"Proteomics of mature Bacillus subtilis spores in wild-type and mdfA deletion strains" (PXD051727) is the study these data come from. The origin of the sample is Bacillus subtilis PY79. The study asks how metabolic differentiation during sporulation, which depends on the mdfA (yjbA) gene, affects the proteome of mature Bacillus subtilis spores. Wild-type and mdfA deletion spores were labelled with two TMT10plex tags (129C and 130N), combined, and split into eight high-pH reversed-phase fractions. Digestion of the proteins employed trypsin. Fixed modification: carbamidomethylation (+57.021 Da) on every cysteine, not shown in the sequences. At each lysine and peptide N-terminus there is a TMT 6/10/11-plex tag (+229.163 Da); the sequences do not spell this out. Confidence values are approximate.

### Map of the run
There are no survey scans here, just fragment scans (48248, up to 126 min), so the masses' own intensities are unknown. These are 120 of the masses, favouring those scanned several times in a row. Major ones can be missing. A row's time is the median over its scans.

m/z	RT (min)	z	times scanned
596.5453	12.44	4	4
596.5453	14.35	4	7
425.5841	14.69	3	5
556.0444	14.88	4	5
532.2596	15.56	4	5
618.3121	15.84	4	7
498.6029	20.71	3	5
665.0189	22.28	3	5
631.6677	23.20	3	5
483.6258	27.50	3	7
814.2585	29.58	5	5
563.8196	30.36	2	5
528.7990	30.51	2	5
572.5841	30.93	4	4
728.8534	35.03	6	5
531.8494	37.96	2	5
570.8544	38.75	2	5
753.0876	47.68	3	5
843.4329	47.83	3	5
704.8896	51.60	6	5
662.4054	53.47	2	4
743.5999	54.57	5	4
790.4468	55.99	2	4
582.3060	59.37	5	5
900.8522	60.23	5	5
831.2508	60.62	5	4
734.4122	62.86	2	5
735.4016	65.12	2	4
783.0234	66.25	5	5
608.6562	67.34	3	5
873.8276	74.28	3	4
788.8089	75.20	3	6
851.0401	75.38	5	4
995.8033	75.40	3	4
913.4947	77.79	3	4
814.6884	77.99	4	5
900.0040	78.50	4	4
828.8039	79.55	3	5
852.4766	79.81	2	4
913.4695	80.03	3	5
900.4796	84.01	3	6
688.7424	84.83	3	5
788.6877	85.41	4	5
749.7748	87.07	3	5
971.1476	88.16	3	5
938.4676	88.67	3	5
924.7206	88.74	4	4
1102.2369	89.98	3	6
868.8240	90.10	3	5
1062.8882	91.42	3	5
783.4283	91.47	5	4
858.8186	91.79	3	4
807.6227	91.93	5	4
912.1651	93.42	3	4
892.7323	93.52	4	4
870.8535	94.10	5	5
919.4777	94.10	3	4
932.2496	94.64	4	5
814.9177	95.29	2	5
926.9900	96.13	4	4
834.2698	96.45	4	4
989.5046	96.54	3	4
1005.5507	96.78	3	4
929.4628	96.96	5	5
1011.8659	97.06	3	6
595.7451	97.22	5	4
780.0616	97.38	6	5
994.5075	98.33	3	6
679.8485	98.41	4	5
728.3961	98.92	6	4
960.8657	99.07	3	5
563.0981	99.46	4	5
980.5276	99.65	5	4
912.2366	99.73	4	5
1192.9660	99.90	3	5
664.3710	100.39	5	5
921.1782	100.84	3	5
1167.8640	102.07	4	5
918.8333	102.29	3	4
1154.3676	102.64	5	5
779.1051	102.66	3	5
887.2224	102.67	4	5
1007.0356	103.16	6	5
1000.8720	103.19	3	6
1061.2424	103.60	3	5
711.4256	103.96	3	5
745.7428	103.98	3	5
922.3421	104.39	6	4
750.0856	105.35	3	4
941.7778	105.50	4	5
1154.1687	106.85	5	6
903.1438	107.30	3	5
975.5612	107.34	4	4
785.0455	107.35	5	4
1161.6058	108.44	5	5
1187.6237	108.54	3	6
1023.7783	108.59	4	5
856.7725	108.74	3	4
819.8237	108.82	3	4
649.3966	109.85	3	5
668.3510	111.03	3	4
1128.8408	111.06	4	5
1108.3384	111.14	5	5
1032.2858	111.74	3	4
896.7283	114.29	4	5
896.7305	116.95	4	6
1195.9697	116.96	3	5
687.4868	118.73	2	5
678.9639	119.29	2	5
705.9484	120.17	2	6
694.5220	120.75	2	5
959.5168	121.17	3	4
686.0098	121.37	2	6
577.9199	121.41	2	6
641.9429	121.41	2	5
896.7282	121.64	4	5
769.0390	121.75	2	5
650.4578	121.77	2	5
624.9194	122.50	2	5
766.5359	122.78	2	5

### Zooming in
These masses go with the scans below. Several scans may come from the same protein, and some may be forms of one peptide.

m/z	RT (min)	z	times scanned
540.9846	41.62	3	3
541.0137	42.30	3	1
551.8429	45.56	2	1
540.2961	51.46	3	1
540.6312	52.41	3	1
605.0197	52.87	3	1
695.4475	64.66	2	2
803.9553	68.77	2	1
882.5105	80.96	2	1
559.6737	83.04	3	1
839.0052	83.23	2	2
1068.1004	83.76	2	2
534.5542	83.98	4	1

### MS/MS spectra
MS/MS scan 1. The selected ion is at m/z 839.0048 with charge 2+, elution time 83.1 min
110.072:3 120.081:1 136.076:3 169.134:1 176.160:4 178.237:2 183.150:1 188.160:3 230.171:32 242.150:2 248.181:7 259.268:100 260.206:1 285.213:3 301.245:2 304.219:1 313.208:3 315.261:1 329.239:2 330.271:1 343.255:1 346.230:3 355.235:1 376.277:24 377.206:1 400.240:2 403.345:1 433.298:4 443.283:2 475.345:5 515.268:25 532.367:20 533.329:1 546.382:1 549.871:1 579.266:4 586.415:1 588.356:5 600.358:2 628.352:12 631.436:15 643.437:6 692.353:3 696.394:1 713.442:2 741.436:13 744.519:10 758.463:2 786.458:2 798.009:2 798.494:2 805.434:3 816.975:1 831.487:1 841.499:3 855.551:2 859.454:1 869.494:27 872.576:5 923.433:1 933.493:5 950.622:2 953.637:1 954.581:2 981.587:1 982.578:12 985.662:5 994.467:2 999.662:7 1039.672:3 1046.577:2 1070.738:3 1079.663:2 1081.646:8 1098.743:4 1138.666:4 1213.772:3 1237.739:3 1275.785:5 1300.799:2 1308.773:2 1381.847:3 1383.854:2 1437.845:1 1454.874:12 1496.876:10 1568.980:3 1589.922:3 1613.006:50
Labelled peaks: 376.277 y1+ +K, 475.345 y2+ +V, 532.367 y3+ +G, 631.436 y4+ +V, 744.519 y5+ +I, 872.576 y6+ +Q, 985.662 y7+ +L, 1098.743 y8+ +L, 549.871 y8++, 1213.772 y9+ +D, 1300.799 y10+ +S, 377.206 b1+ +M(ox), 579.266 b3+ +SD, 692.353 b4+ +L, 805.434 b5+ +L, 933.493 b6+ +Q, 1046.577 b7+ +I, 855.551 y6-NH3+, 400.240 b2-CH4SO+, 515.268 b3-CH4SO+, 628.352 b4-CH4SO+, 741.436 b5-CH4SO+, 869.494 b6-CH4SO+, 982.578 b7-CH4SO+, 1081.646 b8-CH4SO+, 1138.666 b9-CH4SO+, 1237.739 b10-CH4SO+, 355.235 int(LLQ), 230.171 whole tag
Sequences that fit: {"M(ox)SDLLQIVGVK": "99%"}
Source protein: Pyrophosphatase PpaX (ppaX, Q9JMQ2)
Looks chimeric with: LIKGEVPADDYVLPIGK/3 at m/z 838.84, with 433.298 y2+, 546.382 y3+, 643.437 y4+, 999.662 b5+, 1381.847 b9+, 1496.876 b10+

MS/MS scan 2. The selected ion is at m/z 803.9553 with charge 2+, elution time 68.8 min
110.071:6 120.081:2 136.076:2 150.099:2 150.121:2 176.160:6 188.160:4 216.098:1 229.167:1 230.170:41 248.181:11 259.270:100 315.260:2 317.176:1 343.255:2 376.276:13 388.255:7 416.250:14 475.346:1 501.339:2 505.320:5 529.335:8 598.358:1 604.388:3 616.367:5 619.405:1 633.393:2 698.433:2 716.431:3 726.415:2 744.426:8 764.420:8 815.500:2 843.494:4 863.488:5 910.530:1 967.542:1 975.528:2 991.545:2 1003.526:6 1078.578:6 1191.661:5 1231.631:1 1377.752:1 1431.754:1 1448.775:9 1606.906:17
Labelled peaks: 376.276 y1+ +K, 505.320 y2+ +E, 604.388 y3+ +V, 764.420 y4+ +C, 863.488 y5+ +V, 991.545 y6+ +Q, 1078.578 y7+ +S, 1191.661 y8+ +L, 416.250 b1+ +W, 529.335 b2+ +L, 616.367 b3+ +S, 744.426 b4+ +Q, 843.494 b5+ +V, 1003.526 b6+ +C, 1231.631 b8+ +VE, 598.358 b3-H2O+, 726.415 b4-H2O+, 388.255 a1+, 501.339 a2+, 716.431 a4+, 815.500 a5+, 975.528 a6+, 1606.906 p+, 230.170 whole tag
Sequences that fit: {"WLSQVCVEK": "99%"}
Source protein: N-(5'-phosphoribosyl)anthranilate isomerase (trpF, A3F3G6)

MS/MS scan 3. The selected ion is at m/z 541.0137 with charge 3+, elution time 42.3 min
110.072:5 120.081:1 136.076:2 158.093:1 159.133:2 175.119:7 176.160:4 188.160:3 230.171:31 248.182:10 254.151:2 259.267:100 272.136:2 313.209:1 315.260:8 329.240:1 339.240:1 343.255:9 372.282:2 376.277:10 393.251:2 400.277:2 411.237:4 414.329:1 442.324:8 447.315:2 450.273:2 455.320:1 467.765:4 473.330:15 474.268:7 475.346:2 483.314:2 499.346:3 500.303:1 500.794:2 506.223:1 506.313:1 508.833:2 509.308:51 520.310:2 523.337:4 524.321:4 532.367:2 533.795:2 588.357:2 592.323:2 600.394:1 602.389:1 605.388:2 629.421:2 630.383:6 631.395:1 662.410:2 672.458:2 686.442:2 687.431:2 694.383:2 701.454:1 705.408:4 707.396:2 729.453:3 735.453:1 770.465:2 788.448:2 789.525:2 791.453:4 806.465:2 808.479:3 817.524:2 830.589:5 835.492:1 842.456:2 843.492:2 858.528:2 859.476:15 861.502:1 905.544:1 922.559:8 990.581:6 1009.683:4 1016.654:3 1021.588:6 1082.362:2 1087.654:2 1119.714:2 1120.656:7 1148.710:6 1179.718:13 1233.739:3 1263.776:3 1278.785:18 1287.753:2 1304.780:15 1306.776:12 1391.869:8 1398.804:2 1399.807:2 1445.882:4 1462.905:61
Labelled peaks: 376.277 y1+ +K, 473.330 y2+ +P, 830.589 y3+ +K, 1016.654 y5+ +GE, 508.833 y5++, 1179.718 y6+ +Y, 1278.785 y7+ +V, 343.255 b1+ +I, 442.324 b2+ +V, 605.388 b3+ +Y, 662.410 b4+ +G, 791.453 b5+ +E, 1148.710 b6+ +K, 455.320 y2-H2O+, 315.260 a1+, 414.329 a2+, 136.076 imm Y, 230.171 whole tag
Sequences that fit: {"IVYGEKPK": "99%"}
Source protein: Cytochrome c biogenesis protein ResB (resB, P35161)

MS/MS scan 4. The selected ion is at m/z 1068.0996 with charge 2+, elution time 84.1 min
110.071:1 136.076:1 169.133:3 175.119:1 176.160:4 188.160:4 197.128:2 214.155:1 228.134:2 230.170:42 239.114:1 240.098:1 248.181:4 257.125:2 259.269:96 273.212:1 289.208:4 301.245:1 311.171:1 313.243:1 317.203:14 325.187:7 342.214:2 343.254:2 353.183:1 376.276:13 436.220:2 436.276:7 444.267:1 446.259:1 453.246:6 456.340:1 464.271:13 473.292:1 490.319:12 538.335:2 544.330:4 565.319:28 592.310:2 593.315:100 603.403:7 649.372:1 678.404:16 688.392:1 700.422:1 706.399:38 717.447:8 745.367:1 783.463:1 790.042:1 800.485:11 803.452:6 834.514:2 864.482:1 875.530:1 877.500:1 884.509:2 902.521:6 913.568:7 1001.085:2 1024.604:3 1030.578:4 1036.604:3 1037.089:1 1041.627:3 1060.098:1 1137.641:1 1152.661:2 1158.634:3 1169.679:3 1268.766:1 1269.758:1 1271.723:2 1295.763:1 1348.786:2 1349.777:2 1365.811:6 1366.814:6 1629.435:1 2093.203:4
Labelled peaks: 376.276 y1+ +K, 490.319 y2+ +N, 603.403 y3+ +L, 717.447 y4+ +N, 864.482 y5+ +M(ox), 317.203 b1+ +S, 464.271 b2+ +F, 593.315 b3+ +E, 706.399 b4+ +I, 803.452 b5+ +P, 902.521 b6+ +V, 1030.578 b7+ +Q, 1158.634 b8+ +Q, 1271.723 b9+ +L, 473.292 y2-NH3+, 700.422 y4-NH3+, 800.485 y5-CH4SO+, 913.568 y6-CH4SO+, 1041.627 y7-CH4SO+, 1169.679 y8-CH4SO+, 1365.811 y10-CH4SO+, 446.259 b2-H2O+, 688.392 b4-H2O+, 884.509 b6-H2O+, 289.208 a1+, 436.276 a2+, 565.319 a3+, 678.404 a4+, 169.133 int(PV-CO), 197.128 int(PV), 228.134 int(VQ), 257.125 int(QQ), 325.187 int(PVQ), 453.246 int(PVQQ), 230.170 whole tag, 1366.814 y10-CH4SO+ isotope
Sequences that fit: {"SFEIPVQQLM(ox)NLNK": "99%"}
Source protein: Uncharacterized protein YkzQ (ykzQ, C0H403)

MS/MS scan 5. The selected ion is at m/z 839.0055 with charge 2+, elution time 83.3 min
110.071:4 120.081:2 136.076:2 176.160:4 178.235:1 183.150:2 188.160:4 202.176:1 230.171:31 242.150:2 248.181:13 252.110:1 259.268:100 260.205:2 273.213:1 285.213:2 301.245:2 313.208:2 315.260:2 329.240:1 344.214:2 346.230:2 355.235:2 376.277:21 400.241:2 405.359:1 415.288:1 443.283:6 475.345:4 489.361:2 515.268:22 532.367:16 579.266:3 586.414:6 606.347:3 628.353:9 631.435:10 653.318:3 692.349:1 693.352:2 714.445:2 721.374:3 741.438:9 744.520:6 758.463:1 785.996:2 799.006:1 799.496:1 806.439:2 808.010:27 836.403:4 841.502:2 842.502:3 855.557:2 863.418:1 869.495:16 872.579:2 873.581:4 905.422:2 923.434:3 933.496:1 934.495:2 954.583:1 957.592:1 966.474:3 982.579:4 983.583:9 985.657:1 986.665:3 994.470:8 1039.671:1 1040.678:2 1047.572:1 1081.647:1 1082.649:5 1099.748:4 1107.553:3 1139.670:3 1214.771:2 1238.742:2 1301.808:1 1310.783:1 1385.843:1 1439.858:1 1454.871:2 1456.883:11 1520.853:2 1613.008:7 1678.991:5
Same precursor as scan 1 and at about the same time. The peaks in common include that scan's b6+, y1+, y2+, y3+, y4+, y5+, y6+ and y7+.
Labelled peaks: 376.277 y1+ +K, 475.345 y2+ +V, 532.367 y3+ +G, 631.435 y4+ +V, 744.520 y5+ +I, 872.579 y6+ +Q, 985.657 y7+ +L, 579.266 b3+ +M(ox)SD, 692.349 b4+ +L, 933.496 b6+ +LQ, 855.557 y6-NH3+, 400.241 b2-CH4SO+, 515.268 b3-CH4SO+, 628.353 b4-CH4SO+, 741.438 b5-CH4SO+, 869.495 b6-CH4SO+, 982.579 b7-CH4SO+, 1081.647 b8-CH4SO+, 230.171 whole tag
Sequences that fit: {"M(ox)SDLLQIVGVK": "90%"}
Source protein: Pyrophosphatase PpaX (ppaX, Q9JMQ2)

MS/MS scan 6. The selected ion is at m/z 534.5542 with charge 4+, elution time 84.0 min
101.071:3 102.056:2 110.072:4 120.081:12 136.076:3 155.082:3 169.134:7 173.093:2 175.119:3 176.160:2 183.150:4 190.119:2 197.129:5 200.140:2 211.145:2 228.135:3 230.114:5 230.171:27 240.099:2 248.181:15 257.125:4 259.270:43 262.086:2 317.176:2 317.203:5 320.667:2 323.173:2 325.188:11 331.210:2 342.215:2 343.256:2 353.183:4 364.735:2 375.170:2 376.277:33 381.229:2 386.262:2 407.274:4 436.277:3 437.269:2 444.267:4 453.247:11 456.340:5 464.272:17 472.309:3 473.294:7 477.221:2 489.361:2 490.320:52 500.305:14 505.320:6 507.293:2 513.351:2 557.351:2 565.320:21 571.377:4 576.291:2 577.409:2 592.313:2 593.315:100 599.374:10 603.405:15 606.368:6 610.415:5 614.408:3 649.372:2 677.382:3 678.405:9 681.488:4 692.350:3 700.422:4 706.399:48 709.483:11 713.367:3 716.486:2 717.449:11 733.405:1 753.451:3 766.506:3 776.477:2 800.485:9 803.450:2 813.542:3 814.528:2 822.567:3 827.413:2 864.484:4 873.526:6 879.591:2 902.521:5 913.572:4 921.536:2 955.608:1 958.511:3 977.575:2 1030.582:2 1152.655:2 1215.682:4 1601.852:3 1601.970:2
Same neutral mass as scan 4, in a different charge state and at about the same time. The peaks in common include that scan's b5+, b6+, b7+, y1+, y2+, y3+, y4+ and y5+.
Labelled peaks: 376.277 y1+ +K, 490.320 y2+ +N, 603.405 y3+ +L, 717.449 y4+ +N, 864.484 y5+ +M(ox), 977.575 y6+ +L, 317.203 b1+ +S, 464.272 b2+ +F, 593.315 b3+ +E, 706.399 b4+ +I, 803.450 b5+ +P, 902.521 b6+ +V, 1030.582 b7+ +Q, 472.309 y2-H2O+, 473.294 y2-NH3+, 700.422 y4-NH3+, 800.485 y5-CH4SO+, 913.572 y6-CH4SO+, 436.277 a2+, 565.320 a3+, 678.405 a4+, 169.134 int(PV-CO), 183.150 int(IP-CO), 197.129 int(PV), 200.140 int(VQ-CO), 211.145 int(IP), 228.135 int(VQ), 257.125 int(QQ), 262.086 int(M(ox)N), 325.188 int(PVQ), 375.170 int(LM(ox)N), 453.247 int(PVQQ), 713.367 int(PVQQLM(ox)), 101.071 imm Q, 102.056 imm E, 120.081 imm F, 230.171 whole tag
Sequences that fit: {"SFEIPVQQLM(ox)NLNK": "99%"}
Source protein: Uncharacterized protein YkzQ (ykzQ, C0H403)
Looks chimeric with: GVNVPGVSVNLPGITEK/4 at m/z 535.32, with 386.262 b2+, 500.305 b3+, 505.320 y2+, 599.374 b4+, 606.368 y3+, 753.451 b6+, 776.477 y5+, 873.526 y6+, 1152.655 b10+

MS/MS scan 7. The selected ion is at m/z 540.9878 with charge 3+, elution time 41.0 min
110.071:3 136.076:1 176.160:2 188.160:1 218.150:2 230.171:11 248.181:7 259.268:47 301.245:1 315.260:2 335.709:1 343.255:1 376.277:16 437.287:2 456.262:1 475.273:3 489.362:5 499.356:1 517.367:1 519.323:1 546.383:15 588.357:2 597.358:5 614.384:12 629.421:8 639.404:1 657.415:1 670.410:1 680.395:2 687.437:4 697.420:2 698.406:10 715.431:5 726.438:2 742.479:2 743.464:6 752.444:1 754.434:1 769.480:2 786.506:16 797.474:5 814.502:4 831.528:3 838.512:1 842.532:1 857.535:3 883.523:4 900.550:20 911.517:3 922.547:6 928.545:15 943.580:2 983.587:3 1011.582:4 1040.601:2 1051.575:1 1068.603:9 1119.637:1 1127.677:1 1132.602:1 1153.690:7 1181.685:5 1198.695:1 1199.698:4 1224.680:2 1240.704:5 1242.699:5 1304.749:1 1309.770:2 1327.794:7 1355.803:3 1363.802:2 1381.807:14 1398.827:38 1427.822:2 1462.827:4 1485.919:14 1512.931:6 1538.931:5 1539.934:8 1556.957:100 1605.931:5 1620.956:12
Labelled peaks: 376.277 y1+ +K, 489.362 y2+ +L, 546.383 y3+ +G, 343.255 b1+ +L, 499.356 b2+ +R, 614.384 b3+ +D, 715.431 b4+ +T, 814.502 b5+ +V, 928.545 b6+ +N, 1132.602 b8+ +M(ox)G, 629.421 y4-CH4SO+, 743.464 y5-CH4SO+, 842.532 y6-CH4SO+, 943.580 y7-CH4SO+, 597.358 b3-NH3+, 697.420 b4-H2O+, 698.406 b4-NH3+, 797.474 b5-NH3+, 911.517 b6-NH3+, 456.262 b6-NH3++, 1011.582 b7-CH4SO+, 1068.603 b8-CH4SO+, 1181.685 b9-CH4SO+, 315.260 a1+, 687.437 a4+, 786.506 a5+, 900.550 a6+, 1620.956 p+, 230.171 whole tag
Sequences that fit: {"LRDTVNM(ox)GLK": "99%"}
Source protein: Pyrophosphatase PpaX (ppaX, Q9JMQ2)

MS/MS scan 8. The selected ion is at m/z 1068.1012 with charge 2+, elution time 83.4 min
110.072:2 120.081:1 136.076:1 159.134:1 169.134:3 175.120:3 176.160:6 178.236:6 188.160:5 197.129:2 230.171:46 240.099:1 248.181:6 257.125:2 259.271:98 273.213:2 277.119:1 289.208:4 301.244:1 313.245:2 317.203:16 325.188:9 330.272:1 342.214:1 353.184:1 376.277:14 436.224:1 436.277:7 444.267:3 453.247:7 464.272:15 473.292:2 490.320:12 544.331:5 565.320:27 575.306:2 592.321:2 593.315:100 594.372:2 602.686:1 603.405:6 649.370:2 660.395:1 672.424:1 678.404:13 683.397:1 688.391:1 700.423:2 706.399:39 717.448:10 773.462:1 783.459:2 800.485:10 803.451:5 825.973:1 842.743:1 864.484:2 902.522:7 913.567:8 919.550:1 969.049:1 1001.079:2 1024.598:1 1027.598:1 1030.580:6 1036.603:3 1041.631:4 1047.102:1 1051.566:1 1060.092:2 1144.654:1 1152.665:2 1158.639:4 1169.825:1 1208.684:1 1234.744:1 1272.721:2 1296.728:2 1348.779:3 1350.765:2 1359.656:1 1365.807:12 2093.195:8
Same neutral mass as scan 6, in a different charge state. Recurring here: scan 6's b5+, b6+, b7+, y1+, y2+, y3+, y4+ and y5+.
Labelled peaks: 376.277 y1+ +K, 490.320 y2+ +N, 603.405 y3+ +L, 717.448 y4+ +N, 864.484 y5+ +M(ox), 317.203 b1+ +S, 464.272 b2+ +F, 593.315 b3+ +E, 706.399 b4+ +I, 803.451 b5+ +P, 902.522 b6+ +V, 1030.580 b7+ +Q, 1158.639 b8+ +Q, 473.292 y2-NH3+, 700.423 y4-NH3+, 800.485 y5-CH4SO+, 913.567 y6-CH4SO+, 1041.631 y7-CH4SO+, 1365.807 y10-CH4SO+, 575.306 b3-H2O+, 688.391 b4-H2O+, 289.208 a1+, 436.277 a2+, 565.320 a3+, 678.404 a4+, 169.134 int(PV-CO), 197.129 int(PV), 257.125 int(QQ), 277.119 int(FE), 325.188 int(PVQ), 453.247 int(PVQQ), 120.081 imm F, 230.171 whole tag
Sequences that fit: {"SFEIPVQQLM(ox)NLNK": "99%"}
Source protein: Uncharacterized protein YkzQ (ykzQ, C0H403)

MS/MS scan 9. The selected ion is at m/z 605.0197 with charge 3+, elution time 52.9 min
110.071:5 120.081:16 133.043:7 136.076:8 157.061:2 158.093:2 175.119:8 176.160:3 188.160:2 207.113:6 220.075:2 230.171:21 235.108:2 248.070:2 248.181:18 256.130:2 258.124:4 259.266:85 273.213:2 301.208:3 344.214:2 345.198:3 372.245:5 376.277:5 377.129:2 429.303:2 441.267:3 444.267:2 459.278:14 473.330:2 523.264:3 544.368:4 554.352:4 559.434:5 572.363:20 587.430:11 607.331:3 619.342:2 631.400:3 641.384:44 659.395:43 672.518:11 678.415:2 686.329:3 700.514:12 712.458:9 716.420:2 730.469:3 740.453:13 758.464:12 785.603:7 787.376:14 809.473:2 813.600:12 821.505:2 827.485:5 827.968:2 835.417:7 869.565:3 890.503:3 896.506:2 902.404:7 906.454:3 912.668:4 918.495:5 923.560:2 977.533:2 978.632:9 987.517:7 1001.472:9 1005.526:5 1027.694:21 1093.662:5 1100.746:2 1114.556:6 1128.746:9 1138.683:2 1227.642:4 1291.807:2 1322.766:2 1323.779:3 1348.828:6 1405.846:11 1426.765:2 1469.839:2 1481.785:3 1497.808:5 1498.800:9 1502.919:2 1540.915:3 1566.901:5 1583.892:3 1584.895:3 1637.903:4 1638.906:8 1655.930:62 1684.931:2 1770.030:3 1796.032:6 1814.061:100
Labelled peaks: 175.119 y1+ +R, 978.632 y6+, 1093.662 y7+ +D, 1322.766 y9+ +QT, 1469.839 y10+ +F, 344.214 b1+ +N, 619.342 b3+ +FQ, 835.417 b5+ +TD, 906.454 b6+ +A, 1005.526 b7+ +V, 158.093 y1-NH3+, 678.415 y3-NH3+, 987.517 b7-H2O+, 977.533 a7+, 120.081 imm F, 136.076 imm Y, 230.171 whole tag, 1323.779 y9+ isotope
Sequences that fit: {"NFQTDAVLYKR": "90%"}
Source protein: Cytochrome c biogenesis protein ResB (resB, P35161)

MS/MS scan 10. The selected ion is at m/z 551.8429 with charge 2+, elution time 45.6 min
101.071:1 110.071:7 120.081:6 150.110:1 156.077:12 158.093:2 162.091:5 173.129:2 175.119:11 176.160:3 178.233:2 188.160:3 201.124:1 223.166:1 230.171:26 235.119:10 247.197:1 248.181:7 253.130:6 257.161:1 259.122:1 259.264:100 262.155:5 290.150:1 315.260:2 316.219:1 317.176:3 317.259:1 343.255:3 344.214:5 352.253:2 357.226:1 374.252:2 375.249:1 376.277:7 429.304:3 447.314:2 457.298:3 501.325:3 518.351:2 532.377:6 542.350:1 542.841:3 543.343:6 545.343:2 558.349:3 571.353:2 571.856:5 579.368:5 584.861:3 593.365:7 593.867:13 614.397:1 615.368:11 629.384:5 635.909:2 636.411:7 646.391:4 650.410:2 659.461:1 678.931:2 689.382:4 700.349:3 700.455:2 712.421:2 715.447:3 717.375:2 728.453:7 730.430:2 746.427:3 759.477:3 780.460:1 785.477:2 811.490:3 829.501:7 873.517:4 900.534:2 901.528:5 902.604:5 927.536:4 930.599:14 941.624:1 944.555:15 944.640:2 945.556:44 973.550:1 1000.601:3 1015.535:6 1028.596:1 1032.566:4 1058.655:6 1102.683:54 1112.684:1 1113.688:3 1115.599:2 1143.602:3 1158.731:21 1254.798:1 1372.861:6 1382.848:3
Labelled peaks: 175.119 y1+ +R, 545.343 y5+, 646.391 y6+ +T, 759.477 y7+ +I, 344.214 b1+ +N, 457.298 b2+ +I, 558.349 b3+ +T, 615.368 b4+ +G, 728.453 b5+ +L, 829.501 b6+ +T, 158.093 y1-NH3+, 257.161 y2-NH3+, 357.226 y3-H2O+, 811.490 b6-H2O+, 316.219 a1+, 429.304 a2+, 700.455 a5+, 542.841 p-H2O++, 1102.683 p+, 230.171 whole tag
Sequences that fit: {"NITGLTVR": "90%"}
Source protein: Cytochrome c biogenesis protein ResB (resB, P35161)

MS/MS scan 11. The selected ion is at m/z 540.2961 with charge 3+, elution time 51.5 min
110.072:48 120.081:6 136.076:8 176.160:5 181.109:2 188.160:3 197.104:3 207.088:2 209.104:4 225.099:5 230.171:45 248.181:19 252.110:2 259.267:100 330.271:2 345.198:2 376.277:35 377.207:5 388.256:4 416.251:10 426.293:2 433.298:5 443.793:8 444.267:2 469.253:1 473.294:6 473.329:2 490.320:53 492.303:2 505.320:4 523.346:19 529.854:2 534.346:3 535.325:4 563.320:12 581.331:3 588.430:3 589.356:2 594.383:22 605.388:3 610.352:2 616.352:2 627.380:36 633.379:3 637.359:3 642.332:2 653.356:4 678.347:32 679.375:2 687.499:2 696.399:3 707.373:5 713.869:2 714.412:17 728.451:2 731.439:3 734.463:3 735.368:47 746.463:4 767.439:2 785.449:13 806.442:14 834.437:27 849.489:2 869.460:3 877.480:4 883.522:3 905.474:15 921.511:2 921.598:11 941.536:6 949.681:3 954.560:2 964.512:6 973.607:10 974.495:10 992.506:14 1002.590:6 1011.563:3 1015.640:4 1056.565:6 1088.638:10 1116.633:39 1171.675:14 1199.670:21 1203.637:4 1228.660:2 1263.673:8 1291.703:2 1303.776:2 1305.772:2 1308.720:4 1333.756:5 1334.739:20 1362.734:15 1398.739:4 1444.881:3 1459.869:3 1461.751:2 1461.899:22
Labelled peaks: 376.277 y1+ +K, 490.320 y2+ +N, 627.380 y3+ +H, 714.412 y4+ +S, 785.449 y5+ +A, 941.536 y7+ +GV, 1056.565 y8+ +N(deam), 1203.637 y9+ +F, 416.251 b1+ +W, 563.320 b2+ +F, 678.347 b3+ +N(deam), 735.368 b4+ +G, 834.437 b5+ +V, 905.474 b6+ +A, 992.506 b7+ +S, 473.294 y2-NH3+, 610.352 y3-NH3+, 696.399 y4-H2O+, 767.439 y5-H2O+, 974.495 b7-H2O+, 388.256 a1+, 535.325 a2+, 707.373 a4+, 806.442 a5+, 877.480 a6+, 964.512 a7+, 197.104 int(SH-CO), 207.088 int(SH-H2O), 225.099 int(SH), 252.110 int(HN), 110.072 imm H, 120.081 imm F, 230.171 whole tag
Sequences that fit: {"WFN(deam)GVASHNK": "99%"}
Source protein: Phospholipase YtpA (ytpA, O34705)

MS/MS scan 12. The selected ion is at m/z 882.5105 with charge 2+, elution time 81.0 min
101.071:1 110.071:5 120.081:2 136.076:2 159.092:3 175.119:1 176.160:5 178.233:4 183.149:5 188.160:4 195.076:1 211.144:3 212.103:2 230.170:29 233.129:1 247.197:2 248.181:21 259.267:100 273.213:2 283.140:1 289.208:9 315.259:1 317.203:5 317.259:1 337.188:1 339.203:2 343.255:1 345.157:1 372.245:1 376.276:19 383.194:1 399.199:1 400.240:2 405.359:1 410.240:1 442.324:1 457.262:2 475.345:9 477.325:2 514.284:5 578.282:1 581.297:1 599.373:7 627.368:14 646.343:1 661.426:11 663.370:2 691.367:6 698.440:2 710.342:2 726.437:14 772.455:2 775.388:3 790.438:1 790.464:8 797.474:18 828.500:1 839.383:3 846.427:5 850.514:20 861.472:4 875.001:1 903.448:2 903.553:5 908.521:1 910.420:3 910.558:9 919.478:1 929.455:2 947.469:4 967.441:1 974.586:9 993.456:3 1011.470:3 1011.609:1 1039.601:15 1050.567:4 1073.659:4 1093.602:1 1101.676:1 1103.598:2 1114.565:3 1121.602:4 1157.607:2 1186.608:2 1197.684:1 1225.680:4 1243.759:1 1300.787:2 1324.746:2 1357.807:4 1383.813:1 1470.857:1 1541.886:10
Labelled peaks: 376.276 y1+ +K, 475.345 y2+ +V, 661.426 y3+ +W, 790.464 y4+ +E, 903.553 y5+ +I, 974.586 y6+ +A, 1073.659 y7+ +V, 1243.759 y9+ +GL, 1300.787 y10+ +G, 317.203 b1+ +S, 578.282 b4+ +M(ox)GG, 691.367 b5+ +L, 790.438 b6+ +V, 861.472 b7+ +A, 1103.598 b9+ +IE, 772.455 y4-H2O+, 400.240 b2-CH4SO+, 457.262 b3-CH4SO+, 514.284 b4-CH4SO+, 627.368 b5-CH4SO+, 726.437 b6-CH4SO+, 797.474 b7-CH4SO+, 910.558 b8-CH4SO+, 1039.601 b9-CH4SO+, 1225.680 b10-CH4SO+, 1324.746 b11-CH4SO+, 289.208 a1+, 663.370 a5+, 850.514 p-CH4SO++, 159.092 imm W, 230.170 whole tag
Sequences that fit: {"SM(ox)GGLVAIEWVK": "99%"}
Source protein: Phospholipase YtpA (ytpA, O34705)

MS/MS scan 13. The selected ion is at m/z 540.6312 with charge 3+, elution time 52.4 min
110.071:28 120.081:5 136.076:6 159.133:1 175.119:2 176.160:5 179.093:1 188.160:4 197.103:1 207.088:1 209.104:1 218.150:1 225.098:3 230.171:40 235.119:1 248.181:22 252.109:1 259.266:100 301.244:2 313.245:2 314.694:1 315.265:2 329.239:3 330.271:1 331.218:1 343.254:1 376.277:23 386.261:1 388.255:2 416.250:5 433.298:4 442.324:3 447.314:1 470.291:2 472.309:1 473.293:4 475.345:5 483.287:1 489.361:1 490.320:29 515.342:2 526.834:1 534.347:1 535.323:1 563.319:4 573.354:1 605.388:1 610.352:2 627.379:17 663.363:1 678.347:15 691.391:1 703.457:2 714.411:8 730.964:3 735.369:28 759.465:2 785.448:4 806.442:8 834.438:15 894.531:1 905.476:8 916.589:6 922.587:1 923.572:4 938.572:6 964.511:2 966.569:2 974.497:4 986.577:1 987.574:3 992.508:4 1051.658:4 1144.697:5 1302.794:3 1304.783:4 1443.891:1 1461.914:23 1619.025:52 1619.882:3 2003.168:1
Labelled peaks: 376.277 y1+ +K, 490.320 y2+ +N, 627.379 y3+ +H, 714.411 y4+ +S, 785.448 y5+ +A, 416.250 b1+ +W, 563.319 b2+ +F, 678.347 b3+ +N(deam), 735.369 b4+ +G, 834.438 b5+ +V, 905.476 b6+ +A, 992.508 b7+ +S, 472.309 y2-H2O+, 473.293 y2-NH3+, 610.352 y3-NH3+, 974.497 b7-H2O+, 388.255 a1+, 535.323 a2+, 806.442 a5+, 964.511 a7+, 110.071 imm H, 120.081 imm F, 230.171 whole tag
Sequences that fit: {"WFN(deam)GVASHNK at M+1": "90%"}
Source protein: Phospholipase YtpA (ytpA, O34705)

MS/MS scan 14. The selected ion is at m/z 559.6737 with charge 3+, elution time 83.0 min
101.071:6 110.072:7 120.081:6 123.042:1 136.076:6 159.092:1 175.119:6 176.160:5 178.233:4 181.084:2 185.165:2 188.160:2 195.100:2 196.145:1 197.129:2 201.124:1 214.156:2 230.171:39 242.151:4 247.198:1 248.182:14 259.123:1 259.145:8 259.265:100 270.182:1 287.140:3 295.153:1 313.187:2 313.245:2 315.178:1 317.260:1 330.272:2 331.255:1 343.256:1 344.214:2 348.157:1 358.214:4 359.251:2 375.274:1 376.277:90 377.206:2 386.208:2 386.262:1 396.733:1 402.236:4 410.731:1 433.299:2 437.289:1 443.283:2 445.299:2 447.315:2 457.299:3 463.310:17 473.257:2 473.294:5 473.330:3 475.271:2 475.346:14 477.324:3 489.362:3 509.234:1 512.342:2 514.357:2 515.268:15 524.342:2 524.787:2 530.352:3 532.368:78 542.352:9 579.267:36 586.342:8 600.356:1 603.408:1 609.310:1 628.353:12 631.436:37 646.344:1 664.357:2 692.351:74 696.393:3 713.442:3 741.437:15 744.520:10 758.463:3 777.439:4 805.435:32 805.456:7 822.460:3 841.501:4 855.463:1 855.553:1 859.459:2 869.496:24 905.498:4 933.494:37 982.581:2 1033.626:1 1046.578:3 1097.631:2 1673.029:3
The same neutral mass as scan 5, in a different charge state and at about the same time. The peaks in common include that scan's b3+, b4+, b6+, y1+, y2+, y3+, y4+ and y5+.
Labelled peaks: 376.277 y1+ +K, 475.346 y2+ +V, 532.368 y3+ +G, 631.436 y4+ +V, 744.520 y5+ +I, 377.206 b1+ +M(ox), 579.267 b3+ +SD, 692.351 b4+ +L, 805.435 b5+ +L, 933.494 b6+ +Q, 1046.578 b7+ +I, 359.251 y1-NH3+, 514.357 y3-H2O+, 855.553 y6-NH3+, 515.268 b3-CH4SO+, 628.353 b4-CH4SO+, 741.437 b5-CH4SO+, 869.496 b6-CH4SO+, 982.581 b7-CH4SO+, 664.357 a4+, 777.439 a5+, 905.498 a6+, 214.156 int(LQ-CO), 242.151 int(LQ), 270.182 int(IVG), 101.071 imm Q, 230.171 whole tag
Sequences that fit: {"M(ox)SDLLQIVGVK": "99%"}
Source protein: Pyrophosphatase PpaX (ppaX, Q9JMQ2)

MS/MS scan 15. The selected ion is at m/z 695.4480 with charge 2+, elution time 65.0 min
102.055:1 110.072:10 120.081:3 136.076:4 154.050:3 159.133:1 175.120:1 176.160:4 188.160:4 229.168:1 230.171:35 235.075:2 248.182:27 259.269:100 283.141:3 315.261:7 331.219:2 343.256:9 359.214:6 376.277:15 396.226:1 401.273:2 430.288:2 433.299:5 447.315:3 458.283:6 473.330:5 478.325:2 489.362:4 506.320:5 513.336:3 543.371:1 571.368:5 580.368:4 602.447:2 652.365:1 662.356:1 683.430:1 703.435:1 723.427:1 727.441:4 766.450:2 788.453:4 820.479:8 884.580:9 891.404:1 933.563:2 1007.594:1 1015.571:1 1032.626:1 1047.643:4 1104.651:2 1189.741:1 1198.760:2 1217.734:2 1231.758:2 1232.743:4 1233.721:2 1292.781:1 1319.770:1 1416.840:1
Labelled peaks: 376.277 y1+ +K, 489.362 y2+ +I, 602.447 y3+ +I, 884.580 y6+ +PGQ, 1047.643 y7+ +Y, 343.256 b1+ +I, 506.320 b2+ +Y, 788.453 b5+ +PGQ, 315.261 a1+, 478.325 a2+, 136.076 imm Y, 230.171 whole tag
Sequences that fit: {"IYPGQIIK": "99%"}
Source protein: Uncharacterized protein YkzQ (ykzQ, C0H403)

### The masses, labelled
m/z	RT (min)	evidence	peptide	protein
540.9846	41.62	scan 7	LRDTVNM(ox)GLK	ppaX
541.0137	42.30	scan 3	IVYGEKPK	resB
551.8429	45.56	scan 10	NITGLTVR	resB
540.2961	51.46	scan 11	WFN(deam)GVASHNK	ytpA
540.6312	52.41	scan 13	WFN(deam)GVASHNK at M+1	ytpA
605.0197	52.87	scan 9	NFQTDAVLYKR	resB
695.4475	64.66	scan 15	IYPGQIIK	ykzQ
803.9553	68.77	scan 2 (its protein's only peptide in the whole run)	WLSQVCVEK	trpF (rests on one peptide)
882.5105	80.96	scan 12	SM(ox)GGLVAIEWVK	ytpA
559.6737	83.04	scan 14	M(ox)SDLLQIVGVK	ppaX
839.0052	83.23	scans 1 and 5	M(ox)SDLLQIVGVK	ppaX
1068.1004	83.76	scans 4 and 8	SFEIPVQQLM(ox)NLNK	ykzQ
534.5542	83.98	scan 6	SFEIPVQQLM(ox)NLNK	ykzQ

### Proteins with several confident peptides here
- Scans 1, 5, 7 and 14: 2 peptides of Pyrophosphatase PpaX (ppaX, Q9JMQ2). These scans cover residues 111-120 and 206-216 of its 216 residues.
- Scans 3, 9 and 10: 3 peptides of Cytochrome c biogenesis protein ResB (resB, P35161). These scans cover residues 294-304, 308-315 and 456-463 of its 542 residues.
- Scans 4, 6, 8 and 15: 2 peptides of Uncharacterized protein YkzQ (ykzQ, C0H403). These scans cover residues 45-58 and 64-71 of its 75 residues.
- Scans 11, 12 and 13: 2 peptides of Phospholipase YtpA (ytpA, O34705). These scans cover residues 88-99 and 217-226 of its 259 residues.